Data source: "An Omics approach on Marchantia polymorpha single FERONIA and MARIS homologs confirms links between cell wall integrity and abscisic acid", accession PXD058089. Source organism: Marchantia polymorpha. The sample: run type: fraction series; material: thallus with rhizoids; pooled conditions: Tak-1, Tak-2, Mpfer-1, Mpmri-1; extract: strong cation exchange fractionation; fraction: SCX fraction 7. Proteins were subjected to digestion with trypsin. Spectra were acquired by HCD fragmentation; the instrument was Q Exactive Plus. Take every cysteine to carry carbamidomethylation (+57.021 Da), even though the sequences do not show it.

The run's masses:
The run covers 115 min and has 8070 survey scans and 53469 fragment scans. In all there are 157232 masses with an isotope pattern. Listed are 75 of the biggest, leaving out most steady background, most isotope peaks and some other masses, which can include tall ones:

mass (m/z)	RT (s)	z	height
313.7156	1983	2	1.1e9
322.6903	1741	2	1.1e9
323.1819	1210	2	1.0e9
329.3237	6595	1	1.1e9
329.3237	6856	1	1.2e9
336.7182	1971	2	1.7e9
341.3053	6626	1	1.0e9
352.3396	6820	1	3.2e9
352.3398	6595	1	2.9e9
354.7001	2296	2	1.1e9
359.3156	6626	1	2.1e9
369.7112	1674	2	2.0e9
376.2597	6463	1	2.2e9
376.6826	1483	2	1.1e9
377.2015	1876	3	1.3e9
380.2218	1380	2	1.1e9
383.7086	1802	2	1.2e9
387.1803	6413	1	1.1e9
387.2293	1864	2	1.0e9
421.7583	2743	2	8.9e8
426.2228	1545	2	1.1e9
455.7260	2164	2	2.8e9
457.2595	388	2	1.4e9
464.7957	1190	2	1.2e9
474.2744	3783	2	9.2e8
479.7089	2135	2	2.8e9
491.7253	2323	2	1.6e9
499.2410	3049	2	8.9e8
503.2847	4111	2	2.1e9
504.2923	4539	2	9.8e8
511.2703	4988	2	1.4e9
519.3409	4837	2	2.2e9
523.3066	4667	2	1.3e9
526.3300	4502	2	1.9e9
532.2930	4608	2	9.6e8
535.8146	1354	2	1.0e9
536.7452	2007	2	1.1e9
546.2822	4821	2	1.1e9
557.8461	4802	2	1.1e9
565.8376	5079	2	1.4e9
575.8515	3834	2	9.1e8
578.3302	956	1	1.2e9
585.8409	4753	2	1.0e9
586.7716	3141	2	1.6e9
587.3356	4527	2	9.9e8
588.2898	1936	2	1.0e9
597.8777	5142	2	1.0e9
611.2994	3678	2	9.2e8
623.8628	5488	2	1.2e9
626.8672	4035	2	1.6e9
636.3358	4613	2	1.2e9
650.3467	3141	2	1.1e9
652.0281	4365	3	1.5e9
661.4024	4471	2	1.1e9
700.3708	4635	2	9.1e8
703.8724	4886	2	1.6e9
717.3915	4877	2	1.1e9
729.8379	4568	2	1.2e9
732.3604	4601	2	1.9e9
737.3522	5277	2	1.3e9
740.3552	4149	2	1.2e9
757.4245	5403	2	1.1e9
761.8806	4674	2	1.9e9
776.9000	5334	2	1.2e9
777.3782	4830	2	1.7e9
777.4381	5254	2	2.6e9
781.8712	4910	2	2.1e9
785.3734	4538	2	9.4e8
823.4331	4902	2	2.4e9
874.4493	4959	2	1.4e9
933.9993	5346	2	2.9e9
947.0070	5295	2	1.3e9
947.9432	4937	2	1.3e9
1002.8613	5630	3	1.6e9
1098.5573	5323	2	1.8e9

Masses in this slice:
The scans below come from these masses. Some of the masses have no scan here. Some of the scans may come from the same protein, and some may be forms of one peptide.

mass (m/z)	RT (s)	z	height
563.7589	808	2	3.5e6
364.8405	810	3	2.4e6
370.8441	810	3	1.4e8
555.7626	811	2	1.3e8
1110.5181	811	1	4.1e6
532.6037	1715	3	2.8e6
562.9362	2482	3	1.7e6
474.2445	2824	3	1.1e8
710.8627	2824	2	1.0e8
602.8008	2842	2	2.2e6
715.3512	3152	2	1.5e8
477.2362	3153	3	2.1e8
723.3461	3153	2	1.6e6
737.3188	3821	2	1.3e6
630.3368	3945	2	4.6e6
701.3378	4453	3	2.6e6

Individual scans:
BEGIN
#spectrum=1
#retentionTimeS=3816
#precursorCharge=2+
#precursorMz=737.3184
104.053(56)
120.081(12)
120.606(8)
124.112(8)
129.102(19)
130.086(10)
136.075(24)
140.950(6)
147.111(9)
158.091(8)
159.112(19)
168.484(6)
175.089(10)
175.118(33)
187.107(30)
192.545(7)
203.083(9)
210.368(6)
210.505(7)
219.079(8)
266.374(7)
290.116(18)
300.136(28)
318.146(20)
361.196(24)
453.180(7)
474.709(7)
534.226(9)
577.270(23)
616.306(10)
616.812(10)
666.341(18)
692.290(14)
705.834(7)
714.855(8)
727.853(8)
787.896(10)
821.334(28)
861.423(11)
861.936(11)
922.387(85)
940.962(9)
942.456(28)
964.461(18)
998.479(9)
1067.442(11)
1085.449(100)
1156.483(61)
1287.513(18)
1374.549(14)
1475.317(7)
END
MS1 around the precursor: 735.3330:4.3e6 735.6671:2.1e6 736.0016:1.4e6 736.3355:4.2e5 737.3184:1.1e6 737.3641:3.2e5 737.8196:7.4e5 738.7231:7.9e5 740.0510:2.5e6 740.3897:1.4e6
Fragment annotation:
mz,ion
175.118,y1
361.196,y2
577.270,y4
692.290,y5
821.334,y6
922.387,y7
1085.449,y8
1156.483,y9
1287.513,y10
1374.549,y11
187.107,b2
318.146,b3
158.091,y1-NH3
453.180,y7-NH3++
1067.442,y8-H2O
534.226,y8-H2O++
300.136,b3-H2O
159.112,a2
175.089,MA-CO internal
203.083,MA internal
219.079,SM internal
290.116,SMA internal
104.053,imm M
136.075,imm Y
Suggested sequence: VSMAYTEDSEWR - 99%

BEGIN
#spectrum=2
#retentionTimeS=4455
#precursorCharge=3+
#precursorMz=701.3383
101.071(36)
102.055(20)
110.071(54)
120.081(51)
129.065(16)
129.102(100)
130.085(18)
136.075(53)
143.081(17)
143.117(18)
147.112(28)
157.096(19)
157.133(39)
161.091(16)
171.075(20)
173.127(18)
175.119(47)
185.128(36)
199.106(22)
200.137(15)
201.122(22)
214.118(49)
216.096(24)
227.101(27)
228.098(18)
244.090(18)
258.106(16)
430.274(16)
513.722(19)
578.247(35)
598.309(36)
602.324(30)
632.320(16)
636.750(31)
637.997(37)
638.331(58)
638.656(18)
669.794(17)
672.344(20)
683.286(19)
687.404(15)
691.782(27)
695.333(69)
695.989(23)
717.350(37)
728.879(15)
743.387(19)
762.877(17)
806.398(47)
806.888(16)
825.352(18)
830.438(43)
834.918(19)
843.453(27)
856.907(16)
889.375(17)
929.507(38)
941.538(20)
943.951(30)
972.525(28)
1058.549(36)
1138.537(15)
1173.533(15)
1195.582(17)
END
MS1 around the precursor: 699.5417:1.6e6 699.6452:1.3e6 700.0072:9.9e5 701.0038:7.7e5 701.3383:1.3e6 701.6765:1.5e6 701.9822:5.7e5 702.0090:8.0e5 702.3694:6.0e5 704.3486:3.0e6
Fragment annotation:
mz,ion
175.119,y1
430.274,y4
602.324,y6
717.350,y7
830.438,y8
929.507,y9
1058.549,y10
598.309,y11++
762.877,y14++
806.398,y15++
943.951,y18++
216.096,b2
578.247,b6
889.375,b9-H2O
513.722,b10-H2O++
101.071,a1
695.333,precursor-H2O+++
102.055,imm E
110.071,imm H
Suggested sequence: QSSSTSSEIHEVIDGDLAAR - 99%

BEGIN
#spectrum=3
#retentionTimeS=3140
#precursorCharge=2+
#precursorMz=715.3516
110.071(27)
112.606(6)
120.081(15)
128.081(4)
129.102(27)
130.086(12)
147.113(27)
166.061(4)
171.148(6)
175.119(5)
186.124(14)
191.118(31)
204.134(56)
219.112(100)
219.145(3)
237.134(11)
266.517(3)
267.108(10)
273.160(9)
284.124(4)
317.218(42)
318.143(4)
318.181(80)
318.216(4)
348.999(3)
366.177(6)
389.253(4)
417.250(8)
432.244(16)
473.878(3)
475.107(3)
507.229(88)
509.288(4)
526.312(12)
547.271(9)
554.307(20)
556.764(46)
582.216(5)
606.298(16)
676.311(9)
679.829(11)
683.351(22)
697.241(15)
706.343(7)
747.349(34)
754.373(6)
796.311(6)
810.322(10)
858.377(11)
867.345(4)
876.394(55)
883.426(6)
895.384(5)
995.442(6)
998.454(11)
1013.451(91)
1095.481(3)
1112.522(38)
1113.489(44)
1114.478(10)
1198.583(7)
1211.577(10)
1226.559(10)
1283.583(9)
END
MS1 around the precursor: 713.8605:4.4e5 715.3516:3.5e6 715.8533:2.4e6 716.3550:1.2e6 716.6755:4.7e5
Fragment annotation:
mz,ion
147.113,y1
204.134,y2
317.218,y3
432.244,y4
547.271,y5
676.311,y6
747.349,y7
876.394,y8
1013.451,y9
507.229,y9++
1112.522,y10
556.764,y10++
1211.577,y11
606.298,y11++
679.829,y12++
219.112,b2
318.181,b3
417.250,b4
554.307,b5
683.351,b6
883.426,b8
998.454,b9
1113.489,b10
1226.559,b11
1283.583,b12
129.102,y1-H2O
130.086,y1-NH3
186.124,y2-H2O
858.377,y8-H2O
995.442,y9-H2O
1095.481,b10-H2O
191.118,a2
389.253,a4
526.312,a5
706.343,precursor-H2O++
237.134,VH internal
267.108,HE internal
366.177,VHE internal
110.071,imm H
120.081,imm F
Suggested sequence: AFVVHEAEDDLGK - 99%

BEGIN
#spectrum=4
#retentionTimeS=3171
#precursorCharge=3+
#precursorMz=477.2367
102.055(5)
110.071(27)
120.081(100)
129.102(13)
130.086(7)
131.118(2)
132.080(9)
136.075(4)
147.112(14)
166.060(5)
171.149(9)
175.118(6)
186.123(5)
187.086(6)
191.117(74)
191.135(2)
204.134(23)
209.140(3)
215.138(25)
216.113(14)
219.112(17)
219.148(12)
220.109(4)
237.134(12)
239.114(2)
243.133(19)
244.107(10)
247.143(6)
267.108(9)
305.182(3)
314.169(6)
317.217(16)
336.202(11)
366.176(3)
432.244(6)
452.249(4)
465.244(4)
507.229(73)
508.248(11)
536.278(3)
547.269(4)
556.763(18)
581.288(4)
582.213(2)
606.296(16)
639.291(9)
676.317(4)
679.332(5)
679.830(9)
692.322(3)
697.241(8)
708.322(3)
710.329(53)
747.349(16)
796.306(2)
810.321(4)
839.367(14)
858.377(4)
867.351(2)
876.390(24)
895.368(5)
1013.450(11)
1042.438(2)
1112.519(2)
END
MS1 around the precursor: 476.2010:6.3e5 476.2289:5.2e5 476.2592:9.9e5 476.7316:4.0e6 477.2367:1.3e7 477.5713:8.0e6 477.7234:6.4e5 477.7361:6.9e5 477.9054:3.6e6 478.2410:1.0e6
The same neutral mass as scan 3, in a different charge state. Shared peaks include that scan's y7, y8, y9, y9++, y10, y10++, y11++ and y12++.
Fragment annotation:
mz,ion
147.112,y1
204.134,y2
317.217,y3
432.244,y4
547.269,y5
676.317,y6
747.349,y7
876.390,y8
1013.450,y9
507.229,y9++
1112.519,y10
556.763,y10++
606.296,y11++
679.830,y12++
219.112,b2
129.102,y1-H2O
130.086,y1-NH3
186.123,y2-H2O
858.377,y8-H2O
191.117,a2
209.140,VH-CO internal
219.148,FV-CO internal
237.134,VH internal
239.114,HE-CO internal
247.143,FV internal
267.108,HE internal
336.202,VVH internal
366.176,VHE internal
465.244,VVHE internal
102.055,imm E
110.071,imm H
120.081,imm F
Suggested sequence: AFVVHEAEDDLGK - 99%

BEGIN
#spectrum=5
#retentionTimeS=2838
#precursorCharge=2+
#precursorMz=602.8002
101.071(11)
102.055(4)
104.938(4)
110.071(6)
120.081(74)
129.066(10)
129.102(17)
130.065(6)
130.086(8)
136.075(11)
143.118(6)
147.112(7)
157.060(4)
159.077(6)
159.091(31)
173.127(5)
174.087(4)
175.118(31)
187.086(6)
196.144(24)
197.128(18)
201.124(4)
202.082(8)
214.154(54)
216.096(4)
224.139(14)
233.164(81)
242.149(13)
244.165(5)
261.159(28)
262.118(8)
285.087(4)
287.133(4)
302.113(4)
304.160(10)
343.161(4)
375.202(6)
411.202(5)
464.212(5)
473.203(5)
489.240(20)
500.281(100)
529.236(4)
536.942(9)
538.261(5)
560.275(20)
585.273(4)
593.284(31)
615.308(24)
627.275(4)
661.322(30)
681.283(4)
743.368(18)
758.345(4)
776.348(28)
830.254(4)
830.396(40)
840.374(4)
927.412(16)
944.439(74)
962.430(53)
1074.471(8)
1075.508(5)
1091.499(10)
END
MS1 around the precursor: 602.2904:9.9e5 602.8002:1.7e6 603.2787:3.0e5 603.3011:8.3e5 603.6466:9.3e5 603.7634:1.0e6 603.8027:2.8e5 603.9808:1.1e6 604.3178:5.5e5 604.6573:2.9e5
Fragment annotation:
mz,ion
175.118,y1
304.160,y2
500.281,y4
615.308,y5
743.368,y6
830.396,y7
944.439,y8
1091.499,y9
261.159,b2
375.202,b3
287.133,y2-NH3
927.412,y8-NH3
464.212,y8-NH3++
1074.471,y9-NH3
233.164,a2
174.087,NS-CO internal
197.128,PV internal
202.082,NS internal
216.096,SQ internal
262.118,FN internal
101.071,imm Q
102.055,imm E
120.081,imm F
Suggested sequence: LFNSQDPVER - 99%

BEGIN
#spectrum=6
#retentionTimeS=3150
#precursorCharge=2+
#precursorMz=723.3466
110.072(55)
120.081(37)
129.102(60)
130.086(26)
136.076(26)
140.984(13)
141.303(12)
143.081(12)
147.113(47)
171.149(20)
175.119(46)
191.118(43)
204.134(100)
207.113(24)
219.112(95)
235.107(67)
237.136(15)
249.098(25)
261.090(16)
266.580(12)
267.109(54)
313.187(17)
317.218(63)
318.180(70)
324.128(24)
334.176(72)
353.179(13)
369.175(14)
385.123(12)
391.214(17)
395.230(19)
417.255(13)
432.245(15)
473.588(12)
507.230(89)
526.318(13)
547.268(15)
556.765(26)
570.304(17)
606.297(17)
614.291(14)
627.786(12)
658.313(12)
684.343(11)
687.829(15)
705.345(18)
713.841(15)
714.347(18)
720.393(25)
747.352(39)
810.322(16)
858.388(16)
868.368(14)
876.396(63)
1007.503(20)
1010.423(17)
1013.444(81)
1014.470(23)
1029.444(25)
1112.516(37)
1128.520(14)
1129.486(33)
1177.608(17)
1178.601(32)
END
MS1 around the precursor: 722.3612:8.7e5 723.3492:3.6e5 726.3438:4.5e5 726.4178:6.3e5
Fragment annotation: nothing assigned
Suggested sequence: no reliable match

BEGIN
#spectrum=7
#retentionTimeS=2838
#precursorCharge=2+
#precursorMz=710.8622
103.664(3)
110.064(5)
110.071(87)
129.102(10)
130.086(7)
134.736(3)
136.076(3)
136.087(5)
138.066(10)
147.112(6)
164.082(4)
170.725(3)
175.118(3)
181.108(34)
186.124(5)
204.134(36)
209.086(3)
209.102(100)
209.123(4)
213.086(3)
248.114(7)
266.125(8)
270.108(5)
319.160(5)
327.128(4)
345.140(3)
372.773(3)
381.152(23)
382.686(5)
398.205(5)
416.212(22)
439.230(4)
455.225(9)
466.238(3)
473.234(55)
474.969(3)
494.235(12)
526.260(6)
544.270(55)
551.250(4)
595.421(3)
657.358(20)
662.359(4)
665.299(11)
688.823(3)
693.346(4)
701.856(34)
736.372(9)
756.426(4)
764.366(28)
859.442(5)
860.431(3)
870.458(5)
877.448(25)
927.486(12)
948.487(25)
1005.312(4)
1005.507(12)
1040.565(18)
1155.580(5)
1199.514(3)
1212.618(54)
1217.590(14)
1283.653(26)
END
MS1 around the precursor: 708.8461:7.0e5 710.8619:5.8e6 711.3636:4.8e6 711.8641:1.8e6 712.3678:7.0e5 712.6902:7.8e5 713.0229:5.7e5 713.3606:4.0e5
Fragment annotation:
mz,ion
147.112,y1
204.134,y2
319.160,y3
416.212,y4
473.234,y5
544.270,y6
657.358,y7
756.426,y8
870.458,y9
927.486,y10
1040.565,y11
1212.618,y13
1283.653,y14
209.102,b2
266.125,b3
381.152,b4
494.235,b5
551.250,b6
665.299,b7
764.366,b8
382.686,b8++
877.448,b9
439.230,b9++
948.487,b10
1005.507,b11
1217.590,b13
129.102,y1-H2O
130.086,y1-NH3
186.124,y2-H2O
398.205,y4-H2O
455.225,y5-H2O
526.260,y6-H2O
248.114,b3-H2O
859.442,b9-H2O
860.431,b9-NH3
466.238,b10-NH3++
181.108,a2
736.372,a8
701.856,precursor-H2O++
213.086,PD internal
270.108,GPD internal
327.128,GPDG internal
110.071,imm H
Suggested sequence: HAGDLGNVIAGPDGK - 99%

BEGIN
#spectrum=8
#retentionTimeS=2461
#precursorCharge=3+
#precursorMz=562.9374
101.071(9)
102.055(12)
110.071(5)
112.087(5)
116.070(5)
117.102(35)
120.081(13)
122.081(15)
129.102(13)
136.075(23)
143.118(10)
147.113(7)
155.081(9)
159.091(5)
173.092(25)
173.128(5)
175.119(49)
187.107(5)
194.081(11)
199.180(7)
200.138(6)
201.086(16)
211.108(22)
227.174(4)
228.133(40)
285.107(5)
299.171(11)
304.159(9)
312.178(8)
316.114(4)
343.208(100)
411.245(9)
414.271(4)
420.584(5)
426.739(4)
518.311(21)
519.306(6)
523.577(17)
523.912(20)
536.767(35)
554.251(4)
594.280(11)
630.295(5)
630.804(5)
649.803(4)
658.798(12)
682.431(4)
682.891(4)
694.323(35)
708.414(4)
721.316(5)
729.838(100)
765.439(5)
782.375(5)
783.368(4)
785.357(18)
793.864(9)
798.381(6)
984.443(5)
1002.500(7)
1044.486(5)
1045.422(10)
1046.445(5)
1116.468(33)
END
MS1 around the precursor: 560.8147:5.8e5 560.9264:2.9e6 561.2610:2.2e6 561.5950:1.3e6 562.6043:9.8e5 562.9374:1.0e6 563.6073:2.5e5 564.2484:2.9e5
Fragment annotation:
mz,ion
175.119,y1
343.208,y3
536.767,y9++
594.280,y10++
658.798,y11++
694.323,y12++
729.838,y13++
793.864,y14++
228.133,b2
299.171,b3
798.381,y7-NH3
785.357,y14-NH3++
211.108,b2-NH3
200.138,a2
173.092,AE-CO internal
201.086,AE internal
316.114,AED internal
101.071,imm Q
102.055,imm E
112.087,imm R-NH3
159.091,imm W
Suggested sequence: VQAAEDAWNSRDPAR as its M+1 isotope - 99%

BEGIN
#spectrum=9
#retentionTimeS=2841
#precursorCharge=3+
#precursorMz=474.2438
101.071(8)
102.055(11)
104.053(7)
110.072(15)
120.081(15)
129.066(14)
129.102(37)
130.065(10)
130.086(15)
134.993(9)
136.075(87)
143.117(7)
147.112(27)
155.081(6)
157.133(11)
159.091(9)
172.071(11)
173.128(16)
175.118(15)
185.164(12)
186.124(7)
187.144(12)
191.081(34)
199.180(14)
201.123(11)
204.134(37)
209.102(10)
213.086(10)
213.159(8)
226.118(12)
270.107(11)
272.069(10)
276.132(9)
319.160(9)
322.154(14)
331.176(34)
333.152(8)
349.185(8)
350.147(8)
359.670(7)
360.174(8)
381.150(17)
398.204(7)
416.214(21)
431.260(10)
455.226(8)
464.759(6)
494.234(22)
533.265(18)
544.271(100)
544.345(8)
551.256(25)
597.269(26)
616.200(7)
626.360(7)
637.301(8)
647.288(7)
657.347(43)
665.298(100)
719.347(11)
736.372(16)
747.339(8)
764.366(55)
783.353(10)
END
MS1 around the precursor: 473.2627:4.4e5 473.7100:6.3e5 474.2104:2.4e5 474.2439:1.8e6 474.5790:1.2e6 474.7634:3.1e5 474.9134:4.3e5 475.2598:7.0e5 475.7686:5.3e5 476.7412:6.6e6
Same neutral mass as scan 7, in a different charge state and at about the same time. Recurring here: scan 7's b6, b7, b8, y1, y2, y3, y4 and y6.
Fragment annotation:
mz,ion
147.112,y1
204.134,y2
319.160,y3
416.214,y4
544.271,y6
209.102,b2
381.150,b4
191.081,b4++
494.234,b5
551.256,b6
276.132,b6++
665.298,b7
333.152,b7++
764.366,b8
129.102,y1-H2O
130.086,y1-NH3
186.124,y2-H2O
398.204,y4-H2O
455.226,y5-H2O
647.288,b7-H2O
747.339,b8-NH3
637.301,a7
736.372,a8
101.071,AG-CO internal
129.066,AG internal
155.081,GP internal
172.071,GN internal
185.164,VI-CO internal
213.086,PD internal
213.159,VI internal
226.118,AGP internal
270.107,GPD internal
110.072,imm H
Suggested sequence: HAGDLGNVIAGPDGK - 99%

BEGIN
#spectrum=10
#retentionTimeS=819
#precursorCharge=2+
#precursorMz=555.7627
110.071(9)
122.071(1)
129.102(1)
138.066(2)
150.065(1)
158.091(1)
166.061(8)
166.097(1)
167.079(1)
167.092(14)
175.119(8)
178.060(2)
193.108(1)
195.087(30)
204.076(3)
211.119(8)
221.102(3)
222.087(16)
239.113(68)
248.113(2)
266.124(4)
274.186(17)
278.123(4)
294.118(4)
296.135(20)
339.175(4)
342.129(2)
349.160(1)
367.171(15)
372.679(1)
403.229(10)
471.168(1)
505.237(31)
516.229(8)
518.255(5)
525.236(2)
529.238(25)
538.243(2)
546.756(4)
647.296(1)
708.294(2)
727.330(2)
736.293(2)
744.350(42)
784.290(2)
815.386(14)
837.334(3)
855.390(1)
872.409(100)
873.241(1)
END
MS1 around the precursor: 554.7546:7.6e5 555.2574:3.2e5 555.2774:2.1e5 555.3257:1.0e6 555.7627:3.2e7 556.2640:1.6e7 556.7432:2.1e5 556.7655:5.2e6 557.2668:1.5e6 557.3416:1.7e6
Fragment annotation:
mz,ion
175.119,y1
274.186,y2
403.229,y3
518.255,y4
647.296,y5
744.350,y6
372.679,y6++
815.386,y7
872.409,y8
505.237,y9++
239.113,b2
296.135,b3
367.171,b4
708.294,b7
837.334,b8
158.091,y1-NH3
727.330,y6-NH3
855.390,y8-NH3
221.102,b2-H2O
278.123,b3-H2O
349.160,b4-H2O
211.119,a2
339.175,a4
546.756,precursor-H2O++
167.092,HG-CO internal
195.087,HG internal
266.124,HGA internal
342.129,PED internal
471.168,PEDE internal
110.071,imm H
Suggested sequence: THGAPEDEVR - 99%

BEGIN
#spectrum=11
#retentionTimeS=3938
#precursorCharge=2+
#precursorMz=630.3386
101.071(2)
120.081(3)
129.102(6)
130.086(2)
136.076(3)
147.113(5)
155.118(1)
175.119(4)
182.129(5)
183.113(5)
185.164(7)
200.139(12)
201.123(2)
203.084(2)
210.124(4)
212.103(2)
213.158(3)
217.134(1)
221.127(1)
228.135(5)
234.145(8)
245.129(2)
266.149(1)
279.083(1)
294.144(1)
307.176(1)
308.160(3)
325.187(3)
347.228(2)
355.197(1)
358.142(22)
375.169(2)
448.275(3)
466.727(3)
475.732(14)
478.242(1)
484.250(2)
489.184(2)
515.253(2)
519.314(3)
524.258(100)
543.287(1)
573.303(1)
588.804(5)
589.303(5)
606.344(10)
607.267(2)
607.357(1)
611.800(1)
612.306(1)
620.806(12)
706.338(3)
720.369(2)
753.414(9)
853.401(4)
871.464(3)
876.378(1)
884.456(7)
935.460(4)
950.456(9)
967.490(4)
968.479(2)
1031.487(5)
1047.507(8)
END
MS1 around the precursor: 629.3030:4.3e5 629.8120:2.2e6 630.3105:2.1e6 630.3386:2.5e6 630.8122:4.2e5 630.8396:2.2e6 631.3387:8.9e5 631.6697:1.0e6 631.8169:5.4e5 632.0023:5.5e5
Fragment annotation:
mz,ion
175.119,y1
706.338,y6
853.401,y7
950.456,y8
475.732,y8++
1047.507,y9
524.258,y9++
213.158,b2
294.144,y5-H2O++
466.727,y8-H2O++
515.253,y9-H2O++
185.164,a2
217.134,PF-CO internal
245.129,PF internal
120.081,imm F
Suggested sequence: LVPPFTEETAR - 50%
Probably co-isolated: QVM[+15.9949]MFSATLSK (2+, m/z 629.81): y1 147.113, b2 228.135, y2 234.145, y3 347.228, b3 375.169, y4 448.275, y5 519.314, y6 606.344, y7 753.414, y8 884.456, y9 1031.487

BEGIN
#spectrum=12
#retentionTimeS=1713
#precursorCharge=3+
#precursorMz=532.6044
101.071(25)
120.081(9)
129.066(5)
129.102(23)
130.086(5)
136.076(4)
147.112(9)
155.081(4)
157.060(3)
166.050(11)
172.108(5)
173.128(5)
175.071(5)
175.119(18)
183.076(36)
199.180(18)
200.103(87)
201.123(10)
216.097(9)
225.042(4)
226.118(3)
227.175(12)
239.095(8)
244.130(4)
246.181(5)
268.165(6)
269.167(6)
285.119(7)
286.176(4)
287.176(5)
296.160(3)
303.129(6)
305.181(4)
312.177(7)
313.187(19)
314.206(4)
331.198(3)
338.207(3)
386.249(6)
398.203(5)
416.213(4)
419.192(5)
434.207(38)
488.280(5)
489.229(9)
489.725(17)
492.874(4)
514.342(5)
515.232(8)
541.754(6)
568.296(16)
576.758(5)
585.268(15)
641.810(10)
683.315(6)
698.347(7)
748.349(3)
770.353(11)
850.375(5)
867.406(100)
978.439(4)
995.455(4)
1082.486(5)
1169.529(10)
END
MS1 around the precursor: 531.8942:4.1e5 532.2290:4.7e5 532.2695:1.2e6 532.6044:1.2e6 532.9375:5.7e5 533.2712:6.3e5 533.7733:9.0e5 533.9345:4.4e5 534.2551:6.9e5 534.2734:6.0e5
Fragment annotation:
mz,ion
175.119,y1
312.177,y2
568.296,y4
683.315,y5
770.353,y6
867.406,y7
434.207,y7++
995.455,y8
1082.486,y9
541.754,y9++
1169.529,y10
585.268,y10++
641.810,y11++
698.347,y12++
200.103,b2
313.187,b3
850.375,y7-NH3
978.439,y8-NH3
489.229,y8-H2O++
489.725,y8-NH3++
576.758,y10-NH3++
183.076,b2-NH3
296.160,b3-NH3
172.108,a2
157.060,SS-H2O internal
173.128,LS-CO internal
175.071,SS internal
199.180,LL-CO internal
201.123,LS internal
216.097,SQ internal
226.118,QP internal
227.175,LL internal
285.119,SSQ-H2O internal
303.129,SSQ internal
314.206,LLS internal
416.213,LSSQ internal
101.071,imm Q
Suggested sequence: AQLLSSQPSDQQHR as its M+1 isotope - 99%

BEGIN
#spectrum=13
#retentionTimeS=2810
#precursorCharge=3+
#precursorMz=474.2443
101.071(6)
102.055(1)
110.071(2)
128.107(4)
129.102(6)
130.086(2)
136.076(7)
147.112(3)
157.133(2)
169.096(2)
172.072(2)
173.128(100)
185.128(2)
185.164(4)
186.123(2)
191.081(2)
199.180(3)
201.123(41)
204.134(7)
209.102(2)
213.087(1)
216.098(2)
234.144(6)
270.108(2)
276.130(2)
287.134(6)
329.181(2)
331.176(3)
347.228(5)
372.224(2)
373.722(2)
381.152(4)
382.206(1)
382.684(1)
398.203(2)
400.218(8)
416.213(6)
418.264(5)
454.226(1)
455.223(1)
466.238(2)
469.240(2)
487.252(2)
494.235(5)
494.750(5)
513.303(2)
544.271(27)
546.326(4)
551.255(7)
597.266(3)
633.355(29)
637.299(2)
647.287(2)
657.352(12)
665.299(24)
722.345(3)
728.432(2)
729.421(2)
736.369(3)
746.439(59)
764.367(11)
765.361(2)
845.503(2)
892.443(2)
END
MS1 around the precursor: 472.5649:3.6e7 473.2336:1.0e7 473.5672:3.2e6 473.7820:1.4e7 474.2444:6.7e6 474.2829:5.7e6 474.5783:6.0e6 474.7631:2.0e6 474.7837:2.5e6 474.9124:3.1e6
The same neutral mass as scan 7, at another charge and at about the same time. Shared peaks include scan 7's b7, b8, b8++, y1, y2, y4, y6 and y7.
Fragment annotation:
mz,ion
147.112,y1
204.134,y2
416.213,y4
544.271,y6
657.352,y7
329.181,y7++
209.102,b2
381.152,b4
191.081,b4++
494.235,b5
551.255,b6
276.130,b6++
665.299,b7
764.367,b8
382.684,b8++
129.102,y1-H2O
130.086,y1-NH3
186.123,y2-H2O
398.203,y4-H2O
455.223,y5-H2O
647.287,b7-H2O
466.238,b10-NH3++
494.750,b11-NH3++
637.299,a7
736.369,a8
270.108,GPD internal
110.071,imm H
Suggested sequence: HAGDLGNVIAGPDGK - 99%
Probably co-isolated: TVISQALSK (2+, m/z 473.78): b2 201.123, y2 234.144, y3 347.228, y4 418.264, y5 546.326, y6 633.355, y7 746.439, y8 845.503

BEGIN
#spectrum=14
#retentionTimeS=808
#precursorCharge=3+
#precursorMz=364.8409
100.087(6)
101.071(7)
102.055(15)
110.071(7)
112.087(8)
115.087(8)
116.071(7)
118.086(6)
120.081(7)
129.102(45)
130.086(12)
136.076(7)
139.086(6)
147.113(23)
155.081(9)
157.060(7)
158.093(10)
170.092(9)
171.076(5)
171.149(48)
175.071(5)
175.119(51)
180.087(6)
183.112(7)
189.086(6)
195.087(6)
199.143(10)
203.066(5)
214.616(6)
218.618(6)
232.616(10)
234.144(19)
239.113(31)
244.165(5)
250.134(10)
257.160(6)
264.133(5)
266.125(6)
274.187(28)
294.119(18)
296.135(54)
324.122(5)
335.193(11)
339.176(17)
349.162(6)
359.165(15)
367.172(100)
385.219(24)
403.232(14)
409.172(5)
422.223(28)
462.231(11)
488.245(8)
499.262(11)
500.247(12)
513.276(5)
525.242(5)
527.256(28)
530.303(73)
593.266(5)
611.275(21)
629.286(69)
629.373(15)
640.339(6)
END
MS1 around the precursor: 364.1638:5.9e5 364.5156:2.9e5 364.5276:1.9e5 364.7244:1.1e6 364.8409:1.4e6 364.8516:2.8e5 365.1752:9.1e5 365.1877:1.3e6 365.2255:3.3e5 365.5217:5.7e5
Against scan 10, this peptide measures about 18.01 Da lighter. Shared peaks include scan 10's b2, b3, b4, y1, y2 and y3. Shifted by that mass: that scan's y4 to 500.247, y5 to 629.286.
Fragment annotation:
mz,ion
175.119,y1
274.187,y2
403.232,y3
500.247,y4
629.286,y5
239.113,b2
296.135,b3
367.172,b4
232.616,b5++
593.266,b6
158.093,y1-NH3
257.160,y2-NH3
385.219,y3-H2O
611.275,y5-H2O
349.162,b4-H2O
339.176,a4
359.165,precursor-NH3+++
195.087,HG internal
266.125,HGA internal
102.055,imm E
110.071,imm H
112.087,imm R-NH3
Suggested sequence: THGAPED[-18.0106]EVR - 85%

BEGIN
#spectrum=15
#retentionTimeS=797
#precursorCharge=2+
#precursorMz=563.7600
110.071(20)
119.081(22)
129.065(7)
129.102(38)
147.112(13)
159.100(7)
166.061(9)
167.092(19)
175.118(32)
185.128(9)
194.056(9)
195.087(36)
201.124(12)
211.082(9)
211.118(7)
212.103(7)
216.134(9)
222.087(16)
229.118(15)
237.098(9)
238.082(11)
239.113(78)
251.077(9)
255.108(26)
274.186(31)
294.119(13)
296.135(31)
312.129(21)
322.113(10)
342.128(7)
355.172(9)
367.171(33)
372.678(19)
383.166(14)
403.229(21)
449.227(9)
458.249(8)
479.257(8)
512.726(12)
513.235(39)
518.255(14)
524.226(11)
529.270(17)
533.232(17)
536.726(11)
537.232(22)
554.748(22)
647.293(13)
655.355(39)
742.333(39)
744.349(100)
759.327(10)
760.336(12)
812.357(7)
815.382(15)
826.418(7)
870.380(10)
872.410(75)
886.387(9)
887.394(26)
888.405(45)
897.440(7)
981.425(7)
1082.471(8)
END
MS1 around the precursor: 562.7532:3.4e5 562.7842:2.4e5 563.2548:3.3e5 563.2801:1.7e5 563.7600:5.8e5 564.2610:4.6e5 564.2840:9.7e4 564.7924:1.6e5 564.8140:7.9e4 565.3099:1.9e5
Against scan 10, the neutral mass is about 15.99 Da heavier. Recurring here: scan 10's y2, y3, y4, y5, y6, y6++, y7 and y8. Shifted by that mass, divided by the ion's charge: that scan's b2 to 255.108, b3 to 312.129, b4 to 383.166, y9++ to 513.235.
Fragment annotation:
mz,ion
175.118,y1
274.186,y2
403.229,y3
518.255,y4
647.293,y5
744.349,y6
372.678,y6++
815.382,y7
872.410,y8
513.235,y9++
255.108,b2
312.129,b3
383.166,b4
237.098,b2-H2O
294.119,b3-H2O
355.172,a4
554.748,precursor-H2O++
129.065,GA internal
201.124,EV-CO internal
211.082,H[+15.9949]G internal
229.118,EV internal
342.128,PED internal
110.071,imm H
Suggested sequence: TH[+15.9949]GAPEDEVR - 75%

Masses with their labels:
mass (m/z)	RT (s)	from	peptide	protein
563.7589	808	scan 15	TH[+15.9949]GAPEDEVR (uncertain)	Superoxide dismutase [Cu-Zn] (A0A176W6N8), if the peptide is right
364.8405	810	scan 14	THGAPED[-18.0106]EVR	Superoxide dismutase [Cu-Zn] (A0A176W6N8)
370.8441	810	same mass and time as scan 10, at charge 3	THGAPEDEVR	Superoxide dismutase [Cu-Zn] (A0A176W6N8)
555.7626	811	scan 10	THGAPEDEVR	Superoxide dismutase [Cu-Zn] (A0A176W6N8)
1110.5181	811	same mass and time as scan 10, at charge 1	THGAPEDEVR	Superoxide dismutase [Cu-Zn] (A0A176W6N8)
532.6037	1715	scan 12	AQLLSSQPSDQQHR as its M+1 isotope	Importin N-terminal domain-containing protein (A0A2R6XFI5)
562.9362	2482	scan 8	VQAAEDAWNSRDPAR as its M+1 isotope	Uncharacterized protein (A0AAF6B988)
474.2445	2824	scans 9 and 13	HAGDLGNVIAGPDGK	Superoxide dismutase [Cu-Zn] (A0A176W6N8)
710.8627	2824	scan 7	HAGDLGNVIAGPDGK	Superoxide dismutase [Cu-Zn] (A0A176W6N8)
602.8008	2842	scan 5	LFNSQDPVER	Importin N-terminal domain-containing protein (A0A2R6XFI5)
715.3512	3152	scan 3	AFVVHEAEDDLGK	Superoxide dismutase [Cu-Zn] (A0A176W6N8)
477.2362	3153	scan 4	AFVVHEAEDDLGK	Superoxide dismutase [Cu-Zn] (A0A176W6N8)
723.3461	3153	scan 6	unassigned	-
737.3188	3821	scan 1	VSMAYTEDSEWR	Uncharacterized protein (A0AAF6B988)
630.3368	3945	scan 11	LVPPFTEETAR (uncertain)	Uncharacterized protein (A0AAF6B988), if the peptide is right
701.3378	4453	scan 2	QSSSTSSEIHEVIDGDLAAR	Importin N-terminal domain-containing protein (A0A2R6XFI5)

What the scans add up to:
- Scans 1 and 8: 2 peptides of Uncharacterized protein (Mp_4g12620, A0AAF6B988). These scans cover residues 18-44 of its 135 residues. Scan 11 may belong here too.
- Scans 2, 5 and 12: 3 peptides of Importin N-terminal domain-containing protein (MARPO_0017s0001, A0A2R6XFI5). These scans cover residues 14-23, 497-516 and 1004-1017 of its 1055 residues.
- Scans 3, 4, 7, 9, 10, 13 and 14: 3 peptides of Superoxide dismutase [Cu-Zn] (AXG93_1335s1460, A0A176W6N8). These scans cover residues 73-97 and 119-131 of its 177 residues. Scan 15 may belong here too.